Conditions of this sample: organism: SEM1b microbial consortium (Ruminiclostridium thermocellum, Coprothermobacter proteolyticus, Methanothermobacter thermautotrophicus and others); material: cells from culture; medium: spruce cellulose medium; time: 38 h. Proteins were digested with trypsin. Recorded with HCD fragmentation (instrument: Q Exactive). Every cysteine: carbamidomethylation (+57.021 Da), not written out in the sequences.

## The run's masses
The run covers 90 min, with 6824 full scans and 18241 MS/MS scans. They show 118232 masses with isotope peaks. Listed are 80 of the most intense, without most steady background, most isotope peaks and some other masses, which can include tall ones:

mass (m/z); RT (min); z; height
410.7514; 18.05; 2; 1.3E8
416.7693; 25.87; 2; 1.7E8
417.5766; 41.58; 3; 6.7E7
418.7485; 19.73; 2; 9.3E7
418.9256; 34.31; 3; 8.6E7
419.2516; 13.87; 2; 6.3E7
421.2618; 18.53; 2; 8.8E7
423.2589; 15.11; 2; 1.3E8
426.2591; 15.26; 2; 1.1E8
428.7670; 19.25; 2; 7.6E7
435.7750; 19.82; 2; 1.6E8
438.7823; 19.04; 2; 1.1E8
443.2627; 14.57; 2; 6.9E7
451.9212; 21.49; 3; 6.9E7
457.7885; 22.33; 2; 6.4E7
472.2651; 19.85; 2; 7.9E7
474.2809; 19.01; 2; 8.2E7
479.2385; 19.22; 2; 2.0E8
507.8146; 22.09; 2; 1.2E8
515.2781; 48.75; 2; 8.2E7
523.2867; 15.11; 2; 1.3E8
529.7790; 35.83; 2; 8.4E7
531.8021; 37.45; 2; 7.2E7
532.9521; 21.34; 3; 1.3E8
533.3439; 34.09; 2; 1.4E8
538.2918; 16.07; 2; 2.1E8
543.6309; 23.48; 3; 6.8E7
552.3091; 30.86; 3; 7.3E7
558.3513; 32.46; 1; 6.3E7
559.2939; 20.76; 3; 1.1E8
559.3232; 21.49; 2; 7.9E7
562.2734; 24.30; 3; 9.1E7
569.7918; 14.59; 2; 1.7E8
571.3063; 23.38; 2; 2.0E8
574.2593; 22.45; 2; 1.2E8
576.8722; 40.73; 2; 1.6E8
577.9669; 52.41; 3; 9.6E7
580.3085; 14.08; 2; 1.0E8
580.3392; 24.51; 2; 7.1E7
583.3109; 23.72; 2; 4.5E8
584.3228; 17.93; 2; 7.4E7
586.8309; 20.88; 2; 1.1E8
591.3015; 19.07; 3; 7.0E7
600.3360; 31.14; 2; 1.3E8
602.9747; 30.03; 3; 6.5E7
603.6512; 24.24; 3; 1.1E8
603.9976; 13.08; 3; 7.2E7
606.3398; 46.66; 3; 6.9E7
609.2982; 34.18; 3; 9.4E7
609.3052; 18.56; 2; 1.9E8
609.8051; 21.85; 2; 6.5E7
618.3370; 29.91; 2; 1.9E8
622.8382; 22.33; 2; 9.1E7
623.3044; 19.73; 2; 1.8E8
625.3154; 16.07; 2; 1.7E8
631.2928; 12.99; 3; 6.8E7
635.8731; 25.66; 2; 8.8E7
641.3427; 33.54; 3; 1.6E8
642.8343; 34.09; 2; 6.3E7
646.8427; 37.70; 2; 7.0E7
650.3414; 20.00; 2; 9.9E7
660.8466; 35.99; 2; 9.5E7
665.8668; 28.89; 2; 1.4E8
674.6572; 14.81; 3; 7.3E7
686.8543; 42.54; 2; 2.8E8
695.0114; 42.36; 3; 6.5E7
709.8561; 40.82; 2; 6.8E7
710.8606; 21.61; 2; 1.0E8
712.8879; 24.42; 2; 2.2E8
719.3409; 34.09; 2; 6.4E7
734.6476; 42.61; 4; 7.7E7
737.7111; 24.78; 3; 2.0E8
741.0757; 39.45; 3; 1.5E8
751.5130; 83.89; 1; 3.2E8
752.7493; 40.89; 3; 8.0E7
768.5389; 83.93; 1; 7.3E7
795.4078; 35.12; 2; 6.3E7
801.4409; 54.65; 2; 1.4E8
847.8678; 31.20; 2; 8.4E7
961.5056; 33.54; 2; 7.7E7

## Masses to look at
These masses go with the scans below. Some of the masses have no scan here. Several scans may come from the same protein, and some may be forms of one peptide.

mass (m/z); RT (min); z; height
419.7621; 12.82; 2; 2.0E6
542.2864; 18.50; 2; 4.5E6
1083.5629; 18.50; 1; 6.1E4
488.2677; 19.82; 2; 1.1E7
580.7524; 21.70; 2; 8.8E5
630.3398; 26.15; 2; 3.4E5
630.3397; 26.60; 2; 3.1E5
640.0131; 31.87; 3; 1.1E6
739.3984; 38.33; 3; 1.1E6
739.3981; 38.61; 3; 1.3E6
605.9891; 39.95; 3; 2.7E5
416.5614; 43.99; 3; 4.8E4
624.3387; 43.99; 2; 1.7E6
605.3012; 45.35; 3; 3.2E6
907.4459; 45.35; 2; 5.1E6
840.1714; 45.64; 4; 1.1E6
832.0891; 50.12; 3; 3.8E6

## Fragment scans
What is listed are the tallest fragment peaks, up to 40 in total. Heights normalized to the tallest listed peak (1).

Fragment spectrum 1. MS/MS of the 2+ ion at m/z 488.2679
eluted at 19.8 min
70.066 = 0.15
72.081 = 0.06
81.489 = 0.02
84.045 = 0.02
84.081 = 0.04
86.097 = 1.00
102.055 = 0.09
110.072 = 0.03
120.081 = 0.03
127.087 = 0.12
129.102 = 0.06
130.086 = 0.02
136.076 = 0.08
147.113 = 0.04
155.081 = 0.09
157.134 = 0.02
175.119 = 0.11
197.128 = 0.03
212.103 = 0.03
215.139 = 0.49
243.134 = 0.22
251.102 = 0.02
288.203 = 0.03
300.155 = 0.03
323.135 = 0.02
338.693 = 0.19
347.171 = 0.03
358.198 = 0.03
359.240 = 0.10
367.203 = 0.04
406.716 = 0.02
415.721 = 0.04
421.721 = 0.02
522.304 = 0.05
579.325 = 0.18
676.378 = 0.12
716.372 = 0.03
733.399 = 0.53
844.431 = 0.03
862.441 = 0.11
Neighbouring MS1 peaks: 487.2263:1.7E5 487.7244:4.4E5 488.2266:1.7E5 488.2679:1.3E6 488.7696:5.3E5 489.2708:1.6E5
Peak annotations:
86.097 imm. L/I
733.399 y7
215.139 a2
243.134 b2
338.693 y6++
579.325 y5
70.066 imm. P
127.087 internal GP-CO
676.378 y6
175.119 y1
862.441 y8
359.240 y3
102.055 imm. E
155.081 internal GP
136.076 imm. Y
522.304 y4
367.203 y7++
288.203 y2
300.155 b3
716.372 y7-NH3
844.431 y8-H2O
212.103 internal GPG
84.045 imm. E-H2O
ID: LEGPGYALR
Assignment confidence: 99%

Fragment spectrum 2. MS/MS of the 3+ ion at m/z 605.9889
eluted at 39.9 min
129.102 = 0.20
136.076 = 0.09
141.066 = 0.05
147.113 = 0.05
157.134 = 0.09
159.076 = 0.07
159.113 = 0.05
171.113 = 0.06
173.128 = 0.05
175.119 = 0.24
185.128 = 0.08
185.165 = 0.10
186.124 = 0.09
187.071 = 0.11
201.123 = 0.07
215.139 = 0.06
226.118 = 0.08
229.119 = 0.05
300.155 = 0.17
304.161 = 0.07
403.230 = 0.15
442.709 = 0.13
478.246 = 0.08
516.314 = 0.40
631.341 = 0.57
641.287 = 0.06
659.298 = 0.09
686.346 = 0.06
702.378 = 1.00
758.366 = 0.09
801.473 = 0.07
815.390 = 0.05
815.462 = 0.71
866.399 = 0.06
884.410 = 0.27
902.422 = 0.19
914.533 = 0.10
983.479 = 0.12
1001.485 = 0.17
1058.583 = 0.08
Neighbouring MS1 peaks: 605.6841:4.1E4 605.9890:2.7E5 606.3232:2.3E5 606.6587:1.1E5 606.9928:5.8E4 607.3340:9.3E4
Peak annotations:
702.378 y6
815.462 y7
631.341 y5
516.314 y4
884.410 b10-H2O
175.119 y1
902.422 b10
1001.485 b11
300.155 internal IAD
403.230 y3
442.709 b10-H2O++
983.479 b11-H2O
187.071 b2
914.533 y8
659.298 b7
758.366 b8
186.124 internal GK
157.134 internal IA-CO
185.128 internal IA
1058.583 y10
304.161 y2
159.076 a2
201.123 internal TV
641.287 b7-H2O
173.128 internal TV-CO
229.119 internal DL
815.390 b9
ID: AN[+0.9840]GKEGTVGSVIADLVER
Assignment confidence: 95%

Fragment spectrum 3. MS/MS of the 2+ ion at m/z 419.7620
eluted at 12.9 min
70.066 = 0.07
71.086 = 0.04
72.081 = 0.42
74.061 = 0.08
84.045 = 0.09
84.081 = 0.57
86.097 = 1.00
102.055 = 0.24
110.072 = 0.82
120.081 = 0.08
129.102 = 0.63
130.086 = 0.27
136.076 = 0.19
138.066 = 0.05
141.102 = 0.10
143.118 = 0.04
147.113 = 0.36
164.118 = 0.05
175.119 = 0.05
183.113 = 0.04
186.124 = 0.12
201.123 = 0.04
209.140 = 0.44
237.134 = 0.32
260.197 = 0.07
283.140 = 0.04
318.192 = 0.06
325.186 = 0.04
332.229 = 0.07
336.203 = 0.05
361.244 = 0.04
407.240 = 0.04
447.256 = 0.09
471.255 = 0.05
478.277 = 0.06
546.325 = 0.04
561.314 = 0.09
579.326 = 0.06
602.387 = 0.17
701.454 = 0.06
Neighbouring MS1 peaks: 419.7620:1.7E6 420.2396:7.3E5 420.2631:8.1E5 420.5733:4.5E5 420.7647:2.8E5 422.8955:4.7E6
Peak annotations:
86.097 imm. L/I
110.072 imm. H
129.102 y1-H2O
84.081 imm. K-NH3
209.140 a2
72.081 imm. V
147.113 y1
237.134 b2
130.086 y1-NH3
602.387 y6
561.314 b6-H2O
74.061 imm. T
260.197 y2
701.454 y7
318.192 b3-H2O
478.277 b5
579.326 b6
336.203 b3
361.244 y3
407.240 b4
ID: HVVAATLK
Assignment confidence: 99%

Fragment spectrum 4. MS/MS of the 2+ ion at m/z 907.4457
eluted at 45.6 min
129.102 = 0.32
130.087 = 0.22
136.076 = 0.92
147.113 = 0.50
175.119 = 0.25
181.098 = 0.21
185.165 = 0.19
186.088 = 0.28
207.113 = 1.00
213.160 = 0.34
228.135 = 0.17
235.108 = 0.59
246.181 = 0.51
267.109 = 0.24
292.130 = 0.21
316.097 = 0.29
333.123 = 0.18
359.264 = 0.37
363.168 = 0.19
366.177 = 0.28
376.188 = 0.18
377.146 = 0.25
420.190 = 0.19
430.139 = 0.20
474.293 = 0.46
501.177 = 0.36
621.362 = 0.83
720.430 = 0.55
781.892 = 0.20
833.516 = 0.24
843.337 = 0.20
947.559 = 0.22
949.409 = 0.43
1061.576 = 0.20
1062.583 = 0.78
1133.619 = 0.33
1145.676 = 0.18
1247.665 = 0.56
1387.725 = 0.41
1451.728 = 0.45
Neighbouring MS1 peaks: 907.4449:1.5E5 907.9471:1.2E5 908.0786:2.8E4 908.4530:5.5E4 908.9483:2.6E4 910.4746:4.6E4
Peak annotations:
207.113 a2
136.076 imm. Y
621.362 y5
1062.583 y9
235.108 b2
1247.665 y11
720.430 y6
246.181 y2
147.113 y1
474.293 y4
1451.728 y13
1387.725 y13-CH4SO
359.264 y3
213.160 internal LV
1133.619 y10
129.102 y1-H2O
186.088 internal QG
833.516 y7
130.087 y1-NH3
947.559 y8
292.130 internal YQ
185.165 internal LV-CO
420.190 b4
363.168 b3
376.188 internal FDL
333.123 internal QGM[+15.9949]
228.135 internal NL
ID: AYQGM[+15.9949]NADNLVFDLVK
Assignment confidence: 99%

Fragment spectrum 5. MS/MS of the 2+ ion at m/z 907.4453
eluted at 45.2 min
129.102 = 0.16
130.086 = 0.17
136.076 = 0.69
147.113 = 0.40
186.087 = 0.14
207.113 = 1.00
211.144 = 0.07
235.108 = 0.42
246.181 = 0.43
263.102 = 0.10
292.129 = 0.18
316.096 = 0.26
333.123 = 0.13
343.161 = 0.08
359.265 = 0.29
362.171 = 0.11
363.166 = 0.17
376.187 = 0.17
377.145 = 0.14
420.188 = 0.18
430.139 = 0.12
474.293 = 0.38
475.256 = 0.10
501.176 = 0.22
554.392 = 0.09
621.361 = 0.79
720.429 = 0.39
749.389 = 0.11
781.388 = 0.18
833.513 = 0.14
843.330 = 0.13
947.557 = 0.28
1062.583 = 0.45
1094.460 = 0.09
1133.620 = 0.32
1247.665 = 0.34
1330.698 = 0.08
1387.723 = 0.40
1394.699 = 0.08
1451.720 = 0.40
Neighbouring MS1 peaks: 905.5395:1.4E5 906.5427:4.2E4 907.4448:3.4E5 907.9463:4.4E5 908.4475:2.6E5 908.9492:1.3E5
The same precursor as scan 4 and at about the same time. Shared peaks include that scan's y5, y6, y7, y8, y9, y10, y11 and y13.
Peak annotations:
207.113 a2
621.361 y5
136.076 imm. Y
1062.583 y9
246.181 y2
235.108 b2
1451.720 y13
147.113 y1
1387.723 y13-CH4SO
720.429 y6
474.293 y4
1247.665 y11
1133.620 y10
359.265 y3
947.557 y8
781.388 y14-H2O++
420.188 b4
292.129 internal YQ
130.086 y1-NH3
363.166 b3
376.187 internal FDL
129.102 y1-H2O
186.087 internal QG
833.513 y7
333.123 internal QGM[+15.9949]
362.171 internal VFD
475.256 internal LVFD
263.102 internal FD
1094.460 b10
1394.699 y12
343.161 internal DNL
1330.698 y12-CH4SO
ID: AYQGM[+15.9949]NADNLVFDLVK
Assignment confidence: 99%

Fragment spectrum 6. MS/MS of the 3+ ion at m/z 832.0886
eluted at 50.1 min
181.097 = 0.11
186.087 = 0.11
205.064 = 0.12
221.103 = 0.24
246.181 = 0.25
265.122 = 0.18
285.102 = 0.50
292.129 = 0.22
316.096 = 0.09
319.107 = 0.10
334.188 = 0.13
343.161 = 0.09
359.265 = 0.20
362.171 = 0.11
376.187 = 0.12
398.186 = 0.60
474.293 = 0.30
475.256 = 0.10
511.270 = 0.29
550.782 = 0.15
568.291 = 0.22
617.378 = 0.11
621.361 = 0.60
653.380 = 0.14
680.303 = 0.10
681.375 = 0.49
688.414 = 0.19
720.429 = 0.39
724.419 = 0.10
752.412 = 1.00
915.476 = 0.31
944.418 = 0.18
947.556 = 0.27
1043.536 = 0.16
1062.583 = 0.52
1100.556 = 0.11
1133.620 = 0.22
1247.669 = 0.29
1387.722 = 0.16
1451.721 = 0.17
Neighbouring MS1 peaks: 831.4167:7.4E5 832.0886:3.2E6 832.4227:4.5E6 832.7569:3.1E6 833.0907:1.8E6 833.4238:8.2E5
Relative to scan 4, this peptide measures about 680.37 Da heavier. Recurring here: that scan's y4, y5, y6, y8, y9, y10, y11 and y13. Shifted by that mass: that scan's b2 to 915.476 (b8 here), b3 to 1043.536 (b9 here), b4 to 1100.556 (b10 here).
Peak annotations:
752.412 b7
621.361 y5
398.186 b3
1062.583 y9
285.102 b2
681.375 b6
720.429 y6
915.476 b8
474.293 y4
511.270 b4
1247.669 y11
947.556 y8
246.181 y2
221.103 b2-CH4SO
568.291 b5
292.129 internal YQ
1133.620 y10
359.265 y3
688.414 b7-CH4SO
1451.721 y13
1043.536 b9
1387.722 y13-CH4SO
550.782 b10++
653.380 a6
334.188 b3-CH4SO
205.064 internal GM[+15.9949]
376.187 internal FDL
186.087 internal QG
362.171 internal VFD
1100.556 b10
617.378 b6-CH4SO
724.419 a7
475.256 internal LVFD
319.107 internal GM[+15.9949]N
343.161 internal DNL
ID: M[+15.9949]HLLGLAYQGM[+15.9949]NADNLVFDLVK
Assignment confidence: 99%

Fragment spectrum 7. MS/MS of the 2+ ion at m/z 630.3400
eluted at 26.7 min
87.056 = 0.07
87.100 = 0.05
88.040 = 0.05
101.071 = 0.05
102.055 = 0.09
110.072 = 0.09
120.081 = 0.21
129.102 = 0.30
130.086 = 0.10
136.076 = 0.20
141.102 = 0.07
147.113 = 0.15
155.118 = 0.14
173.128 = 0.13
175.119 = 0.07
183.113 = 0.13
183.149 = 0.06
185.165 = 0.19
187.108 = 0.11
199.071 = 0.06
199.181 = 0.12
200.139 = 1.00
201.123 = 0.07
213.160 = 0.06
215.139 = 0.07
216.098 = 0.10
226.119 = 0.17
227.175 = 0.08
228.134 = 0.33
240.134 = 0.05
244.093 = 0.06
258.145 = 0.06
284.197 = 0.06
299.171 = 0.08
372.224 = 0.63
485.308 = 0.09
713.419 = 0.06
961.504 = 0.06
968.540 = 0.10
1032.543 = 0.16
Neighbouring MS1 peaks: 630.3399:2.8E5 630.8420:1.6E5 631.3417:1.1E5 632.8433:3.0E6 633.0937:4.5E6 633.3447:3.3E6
Peak annotations:
200.139 a2
372.224 y3
228.134 b2
129.102 y1-H2O
226.119 internal PQ
1032.543 y9
147.113 y1
968.540 y9-CH4SO
130.086 y1-NH3
485.308 y4
299.171 b3
87.056 a1
713.419 y6
258.145 y2-NH3
961.504 y8
88.040 imm. D
101.071 imm. Q
ID: NIATM[+15.9949]LDIPQK
Assignment confidence: 99%

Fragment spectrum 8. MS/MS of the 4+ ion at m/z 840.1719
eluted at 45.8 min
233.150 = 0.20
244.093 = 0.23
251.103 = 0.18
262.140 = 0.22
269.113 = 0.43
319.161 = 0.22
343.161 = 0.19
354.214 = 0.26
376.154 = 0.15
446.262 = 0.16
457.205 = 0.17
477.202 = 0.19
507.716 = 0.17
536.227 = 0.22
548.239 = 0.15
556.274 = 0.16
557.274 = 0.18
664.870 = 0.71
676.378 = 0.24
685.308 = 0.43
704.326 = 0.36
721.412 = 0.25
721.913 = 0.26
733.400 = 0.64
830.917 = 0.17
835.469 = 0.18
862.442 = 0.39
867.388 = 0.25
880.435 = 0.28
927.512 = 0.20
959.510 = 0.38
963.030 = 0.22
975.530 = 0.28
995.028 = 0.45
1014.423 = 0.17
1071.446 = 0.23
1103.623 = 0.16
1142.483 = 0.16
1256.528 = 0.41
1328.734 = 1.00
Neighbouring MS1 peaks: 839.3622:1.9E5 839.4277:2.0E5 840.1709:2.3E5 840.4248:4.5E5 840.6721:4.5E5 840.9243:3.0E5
Peak annotations:
1328.734 y12
664.870 y12++
733.400 y7
995.028 y18++
1256.528 b11
862.442 y8
959.510 y17++
704.326 b6
975.530 y9
721.913 y13++ isotope
354.214 internal PQK
867.388 b7
721.412 y13++
676.378 y6
1071.446 b9
963.030 y18-CH4SO++
927.512 y17-CH4SO++
477.202 internal TM[+15.9949]LD
835.469 y15++
557.274 b5-H2O
1014.423 b8
1103.623 y10
1142.483 b10
376.154 internal M[+15.9949]LD
ID: PYQSVEYM[+15.9949]GANIATM[+15.9949]LDIPQKLEGPGYALR
Assignment confidence: 45%
Close rivals: YPQSVEYM[+15.9949]GANIATM[+15.9949]LDIPQKLEGPGYALR (prob. 30%)
Two adjacent residues could be the other way round.

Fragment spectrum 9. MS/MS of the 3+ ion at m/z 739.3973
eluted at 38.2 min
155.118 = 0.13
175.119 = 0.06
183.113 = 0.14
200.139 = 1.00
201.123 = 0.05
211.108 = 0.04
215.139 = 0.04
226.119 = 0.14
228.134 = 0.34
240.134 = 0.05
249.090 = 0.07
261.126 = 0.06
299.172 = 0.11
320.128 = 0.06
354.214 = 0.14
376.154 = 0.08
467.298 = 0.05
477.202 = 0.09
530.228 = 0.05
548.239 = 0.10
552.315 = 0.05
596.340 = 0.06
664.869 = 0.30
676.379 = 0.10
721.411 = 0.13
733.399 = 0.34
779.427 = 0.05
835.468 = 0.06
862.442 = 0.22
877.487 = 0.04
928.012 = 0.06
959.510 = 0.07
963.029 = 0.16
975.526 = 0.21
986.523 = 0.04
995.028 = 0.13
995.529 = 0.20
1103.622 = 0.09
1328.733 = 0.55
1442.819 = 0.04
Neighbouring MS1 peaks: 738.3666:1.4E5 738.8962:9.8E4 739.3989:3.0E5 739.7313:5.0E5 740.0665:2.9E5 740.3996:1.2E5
Relative to scan 7, this peptide measures about 956.50 Da heavier. The peaks in common include scan 7's b2 and b3. Moved by the same mass: scan 7's y1 to 1103.622 (y10 here), y3 to 1328.733 (y12 here).
Peak annotations:
200.139 a2
1328.733 y12
228.134 b2
733.399 y7
664.869 y12++
862.442 y8
975.526 y9
995.529 y18++ isotope
963.029 y18-CH4SO++
226.119 internal PQ
354.214 internal PQK
995.028 y18++
721.411 y13++
299.172 b3
676.379 y6
1103.622 y10
477.202 internal TM[+15.9949]LD
376.154 internal M[+15.9949]LD
959.510 y17++
249.090 internal TM[+15.9949]
835.468 y15++
261.126 internal M[+15.9949]L
175.119 y1
596.340 b6-CH4SO
320.128 internal ATM[+15.9949]
552.315 y10++
467.298 internal IPQK
530.228 b5-NH3
986.523 y18-NH3++
211.108 b2-NH3
ID: NIATM[+15.9949]LDIPQKLEGPGYALR
Assignment confidence: 99%

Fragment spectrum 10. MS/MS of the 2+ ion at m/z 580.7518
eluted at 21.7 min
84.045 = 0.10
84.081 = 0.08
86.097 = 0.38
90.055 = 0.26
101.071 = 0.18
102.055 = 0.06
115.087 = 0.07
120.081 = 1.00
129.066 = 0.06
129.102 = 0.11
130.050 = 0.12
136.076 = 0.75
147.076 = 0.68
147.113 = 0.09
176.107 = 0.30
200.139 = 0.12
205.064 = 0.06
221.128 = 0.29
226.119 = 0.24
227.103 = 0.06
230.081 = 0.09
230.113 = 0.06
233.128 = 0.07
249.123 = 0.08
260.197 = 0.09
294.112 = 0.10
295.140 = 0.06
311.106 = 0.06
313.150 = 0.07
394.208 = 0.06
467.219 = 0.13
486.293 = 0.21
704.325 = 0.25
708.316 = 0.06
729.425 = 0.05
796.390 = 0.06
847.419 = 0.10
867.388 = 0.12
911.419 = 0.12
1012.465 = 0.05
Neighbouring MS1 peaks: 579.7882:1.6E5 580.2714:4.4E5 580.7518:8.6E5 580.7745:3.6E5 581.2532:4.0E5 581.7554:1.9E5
Peak annotations:
136.076 imm. Y
147.076 y2
90.055 y1
704.325 b6
101.071 imm. Q
867.388 b7
84.045 imm. E-H2O
294.112 y3
313.150 internal PQS
233.128 a2
230.113 y3-CH4SO
102.055 imm. E
295.140 internal PQS-H2O
129.066 y2-H2O
708.316 y7-CH4SO
ID: YPQSVEYM[+15.9949]GA
Assignment confidence: 70%

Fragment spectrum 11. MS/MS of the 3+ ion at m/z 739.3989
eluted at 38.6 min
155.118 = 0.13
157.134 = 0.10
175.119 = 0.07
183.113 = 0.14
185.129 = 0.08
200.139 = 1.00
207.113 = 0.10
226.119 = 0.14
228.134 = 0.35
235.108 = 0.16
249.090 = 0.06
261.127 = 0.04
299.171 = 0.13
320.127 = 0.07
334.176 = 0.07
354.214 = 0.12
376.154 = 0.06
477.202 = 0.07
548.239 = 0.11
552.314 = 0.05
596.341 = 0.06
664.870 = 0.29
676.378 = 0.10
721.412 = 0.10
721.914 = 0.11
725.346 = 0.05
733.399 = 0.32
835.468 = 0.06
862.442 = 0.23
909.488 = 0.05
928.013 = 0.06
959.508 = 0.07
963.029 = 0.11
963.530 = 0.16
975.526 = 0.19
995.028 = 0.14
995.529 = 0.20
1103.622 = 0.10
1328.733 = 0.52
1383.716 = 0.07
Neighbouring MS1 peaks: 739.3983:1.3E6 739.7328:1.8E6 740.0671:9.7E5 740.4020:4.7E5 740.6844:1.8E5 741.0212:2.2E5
Same precursor as scan 9 and at about the same time. Recurring here: that scan's y10, y10++, y12, y12++, y13++, y15++, y17++ and y18++.
Peak annotations:
200.139 a2
1328.733 y12
228.134 b2
733.399 y7
664.870 y12++
862.442 y8
995.529 y18++ isotope
975.526 y9
963.530 y18-CH4SO++ isotope
235.108 internal YA
226.119 internal PQ
995.028 y18++
299.171 b3
354.214 internal PQK
721.914 y13++ isotope
963.029 y18-CH4SO++
676.378 y6
157.134 internal IA-CO
721.412 y13++
207.113 internal YA-CO
1103.622 y10
185.129 internal IA
477.202 internal TM[+15.9949]LD
959.508 y17++
320.127 internal ATM[+15.9949]
175.119 y1
249.090 internal TM[+15.9949]
376.154 internal M[+15.9949]LD
596.341 b6-CH4SO
835.468 y15++
552.314 y10++
261.127 internal M[+15.9949]L
ID: NIATM[+15.9949]LDIPQKLEGPGYALR
Assignment confidence: 99%

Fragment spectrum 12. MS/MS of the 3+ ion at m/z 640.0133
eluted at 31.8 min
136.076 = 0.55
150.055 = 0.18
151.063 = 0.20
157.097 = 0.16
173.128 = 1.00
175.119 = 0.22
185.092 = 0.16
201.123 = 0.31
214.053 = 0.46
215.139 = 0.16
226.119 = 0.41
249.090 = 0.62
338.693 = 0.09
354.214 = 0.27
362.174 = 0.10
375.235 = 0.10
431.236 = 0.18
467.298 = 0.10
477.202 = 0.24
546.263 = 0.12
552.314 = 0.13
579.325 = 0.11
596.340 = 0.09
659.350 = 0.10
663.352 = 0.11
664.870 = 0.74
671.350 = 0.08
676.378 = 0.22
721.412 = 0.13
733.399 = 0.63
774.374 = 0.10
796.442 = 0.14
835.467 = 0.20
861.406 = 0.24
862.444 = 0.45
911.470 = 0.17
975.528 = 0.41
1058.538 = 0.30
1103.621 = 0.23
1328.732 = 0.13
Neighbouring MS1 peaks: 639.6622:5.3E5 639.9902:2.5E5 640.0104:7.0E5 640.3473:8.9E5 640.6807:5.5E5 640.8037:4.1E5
Relative to scan 9, the neutral mass is about 298.15 Da lighter. The peaks in common include scan 9's y8, y9, y10, y10++, y12, y12++, y13++ and y15++.
Peak annotations:
664.870 y12++
733.399 y7
249.090 b2
136.076 imm. Y
862.444 y8
226.119 internal PQ
975.528 y9
354.214 internal PQK
477.202 b4
1103.621 y10
676.378 y6
175.119 y1
835.467 y15++
185.092 b2-CH4SO
552.314 y10++
721.412 y13++
1328.732 y12
579.325 y5
362.174 b3
659.350 y6-NH3
467.298 internal IPQK
338.693 y6++
596.340 internal PQKLE
ID: TM[+15.9949]LDIPQKLEGPGYALR
Assignment confidence: 99%

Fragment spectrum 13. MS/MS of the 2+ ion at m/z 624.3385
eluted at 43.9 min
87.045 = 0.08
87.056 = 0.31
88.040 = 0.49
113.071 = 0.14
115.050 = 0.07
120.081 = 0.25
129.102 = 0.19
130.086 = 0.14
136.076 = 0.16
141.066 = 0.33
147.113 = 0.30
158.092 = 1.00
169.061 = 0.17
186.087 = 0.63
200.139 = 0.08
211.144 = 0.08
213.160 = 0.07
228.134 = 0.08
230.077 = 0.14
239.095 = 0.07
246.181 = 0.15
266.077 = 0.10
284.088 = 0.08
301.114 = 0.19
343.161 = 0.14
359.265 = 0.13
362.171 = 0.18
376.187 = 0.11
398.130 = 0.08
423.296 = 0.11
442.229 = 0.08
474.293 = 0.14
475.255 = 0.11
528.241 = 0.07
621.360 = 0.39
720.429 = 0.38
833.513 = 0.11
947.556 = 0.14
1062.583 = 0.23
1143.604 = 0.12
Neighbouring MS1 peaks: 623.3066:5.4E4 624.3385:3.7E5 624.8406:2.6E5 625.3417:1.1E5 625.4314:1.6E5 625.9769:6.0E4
Relative to scan 5, this peptide measures about 566.21 Da lighter. The peaks in common include that scan's y2, y3, y4, y5, y6, y7, y8 and y9. Shifted by that mass: that scan's b10 to 528.241 (b5 here).
Peak annotations:
158.092 a2
186.087 b2
88.040 imm. D
621.360 y5
720.429 y6
87.056 a1
147.113 y1
120.081 imm. F
1062.583 y9
129.102 y1-H2O
301.114 b3
362.171 internal VFD
169.061 b2-NH3
246.181 y2
343.161 internal DNL
130.086 y1-NH3
947.556 y8
230.077 internal DN
474.293 y4
359.265 y3
475.255 internal LVFD
376.187 internal FDL
833.513 y7
228.134 internal NL
200.139 internal NL-CO
442.229 internal DNLV
398.130 b4-NH3
284.088 b3-NH3
213.160 internal LV
528.241 b5
ID: NADNLVFDLVK
Assignment confidence: 99%

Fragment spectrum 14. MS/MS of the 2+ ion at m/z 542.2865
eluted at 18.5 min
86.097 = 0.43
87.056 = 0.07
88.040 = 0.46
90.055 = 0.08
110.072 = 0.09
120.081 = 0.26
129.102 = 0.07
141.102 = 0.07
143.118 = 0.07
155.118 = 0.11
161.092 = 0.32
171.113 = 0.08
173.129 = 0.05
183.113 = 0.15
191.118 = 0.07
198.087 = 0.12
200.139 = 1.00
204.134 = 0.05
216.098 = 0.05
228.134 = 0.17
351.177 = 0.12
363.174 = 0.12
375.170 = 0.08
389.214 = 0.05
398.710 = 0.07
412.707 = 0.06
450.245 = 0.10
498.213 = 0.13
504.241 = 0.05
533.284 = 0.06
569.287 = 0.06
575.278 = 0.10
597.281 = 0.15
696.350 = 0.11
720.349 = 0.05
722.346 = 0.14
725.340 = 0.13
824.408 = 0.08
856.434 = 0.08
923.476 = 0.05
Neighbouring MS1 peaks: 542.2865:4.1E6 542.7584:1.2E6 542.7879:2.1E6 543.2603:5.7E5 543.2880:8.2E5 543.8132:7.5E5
Peak annotations:
200.139 a2
86.097 imm. L/I
161.092 y2
228.134 b2
498.213 internal M[+15.9949]VNH
725.340 b6
351.177 internal VNH
363.174 b6++
450.245 internal VNHV
110.072 imm. H
171.113 internal VA
856.434 y8
824.408 b7
375.170 b3
90.055 y1
143.118 internal VA-CO
87.056 a1
412.707 b7++
533.284 parent-H2O++
923.476 b8
ID: NIM[+15.9949]VNHVVAA
Assignment confidence: 99%

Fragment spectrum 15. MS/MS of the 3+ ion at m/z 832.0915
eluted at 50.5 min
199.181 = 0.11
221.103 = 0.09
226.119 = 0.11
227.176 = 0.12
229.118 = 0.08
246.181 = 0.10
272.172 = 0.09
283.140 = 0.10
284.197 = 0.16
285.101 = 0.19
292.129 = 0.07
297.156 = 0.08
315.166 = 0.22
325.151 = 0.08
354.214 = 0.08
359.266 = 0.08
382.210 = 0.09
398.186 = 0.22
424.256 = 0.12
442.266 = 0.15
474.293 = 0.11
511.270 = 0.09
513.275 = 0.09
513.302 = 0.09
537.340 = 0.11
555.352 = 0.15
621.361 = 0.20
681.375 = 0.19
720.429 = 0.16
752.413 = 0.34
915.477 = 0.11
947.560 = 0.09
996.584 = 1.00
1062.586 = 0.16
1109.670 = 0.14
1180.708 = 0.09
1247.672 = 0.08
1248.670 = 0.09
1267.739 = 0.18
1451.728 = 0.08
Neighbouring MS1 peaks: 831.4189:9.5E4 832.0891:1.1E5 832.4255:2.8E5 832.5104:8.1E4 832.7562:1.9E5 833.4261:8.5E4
Same precursor as scan 6 and at about the same time. The peaks in common include scan 6's y3, y4, y5, y6, y8, y9, y11 and y13.
Peak annotations:
752.413 b7
398.186 b3
621.361 y5
285.101 b2
681.375 b6
1062.586 y9
284.197 internal LLG
720.429 y6
474.293 y4
915.477 b8
246.181 y2
221.103 b2-CH4SO
1248.670 y11 isotope
511.270 b4
947.560 y8
359.266 y3
1247.672 y11
1451.728 y13
ID: M[+15.9949]HLLGLAYQGM[+15.9949]NADNLVFDLVK
Assignment confidence: 99%

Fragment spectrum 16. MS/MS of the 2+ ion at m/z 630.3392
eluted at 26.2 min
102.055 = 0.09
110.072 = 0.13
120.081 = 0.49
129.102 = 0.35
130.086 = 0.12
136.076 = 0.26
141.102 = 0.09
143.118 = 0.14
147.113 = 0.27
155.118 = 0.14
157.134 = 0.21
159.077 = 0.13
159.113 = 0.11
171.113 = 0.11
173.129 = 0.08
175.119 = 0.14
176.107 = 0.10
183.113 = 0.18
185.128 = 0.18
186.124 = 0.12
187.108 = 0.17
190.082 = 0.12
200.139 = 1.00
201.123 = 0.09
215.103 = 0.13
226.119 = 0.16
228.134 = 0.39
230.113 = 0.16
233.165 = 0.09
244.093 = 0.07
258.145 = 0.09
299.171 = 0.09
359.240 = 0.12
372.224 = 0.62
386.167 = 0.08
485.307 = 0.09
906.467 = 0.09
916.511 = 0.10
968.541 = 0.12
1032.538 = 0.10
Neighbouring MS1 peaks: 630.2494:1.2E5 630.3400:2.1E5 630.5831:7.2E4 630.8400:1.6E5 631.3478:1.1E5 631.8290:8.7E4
Same precursor as scan 7 and at about the same time. The peaks in common include that scan's b2, b3, y1, y3, y4 and y9.
Peak annotations:
200.139 a2
372.224 y3
228.134 b2
129.102 y1-H2O
147.113 y1
130.086 y1-NH3
968.541 y9-CH4SO
1032.538 y9
258.145 y2-NH3
299.171 b3
485.307 y4
ID: NIATM[+15.9949]LDIPQK
Assignment confidence: 99%

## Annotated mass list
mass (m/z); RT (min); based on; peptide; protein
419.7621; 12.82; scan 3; HVVAATLK; mcrB
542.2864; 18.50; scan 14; NIM[+15.9949]VNHVVAA; mcrB
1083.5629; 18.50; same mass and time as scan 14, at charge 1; NIM[+15.9949]VNHVVAA; mcrB
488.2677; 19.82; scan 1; LEGPGYALR; mcrB
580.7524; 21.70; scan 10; YPQSVEYM[+15.9949]GA (uncertain); mcrB, if the peptide is right
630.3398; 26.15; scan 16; NIATM[+15.9949]LDIPQK; mcrB
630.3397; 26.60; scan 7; NIATM[+15.9949]LDIPQK; mcrB
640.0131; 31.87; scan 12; TM[+15.9949]LDIPQKLEGPGYALR; mcrB
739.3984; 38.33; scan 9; NIATM[+15.9949]LDIPQKLEGPGYALR; mcrB
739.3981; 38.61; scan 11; NIATM[+15.9949]LDIPQKLEGPGYALR; mcrB
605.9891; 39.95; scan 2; AN[+0.9840]GKEGTVGSVIADLVER; mcrB
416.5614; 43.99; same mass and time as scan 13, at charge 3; NADNLVFDLVK; mcrB
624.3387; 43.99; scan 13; NADNLVFDLVK; mcrB
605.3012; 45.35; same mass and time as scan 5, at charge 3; AYQGM[+15.9949]NADNLVFDLVK; mcrB
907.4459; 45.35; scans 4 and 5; AYQGM[+15.9949]NADNLVFDLVK; mcrB
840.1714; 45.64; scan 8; PYQSVEYM[+15.9949]GANIATM[+15.9949]LDIPQKLEGPGYALR (only a guess); -
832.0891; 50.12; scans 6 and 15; M[+15.9949]HLLGLAYQGM[+15.9949]NADNLVFDLVK; mcrB

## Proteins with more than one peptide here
- Scans 1, 2, 3, 4, 5, 6, 7, 9, 11, 12, 13, 14, 15 and 16: 10 peptides of Methyl-coenzyme M reductase I subunit beta (mcrB, O27236, Methanothermobacter thermautotrophicus). These scans cover residues 174-206 and 236-275 of its 443 residues. Scan 10 may belong here too.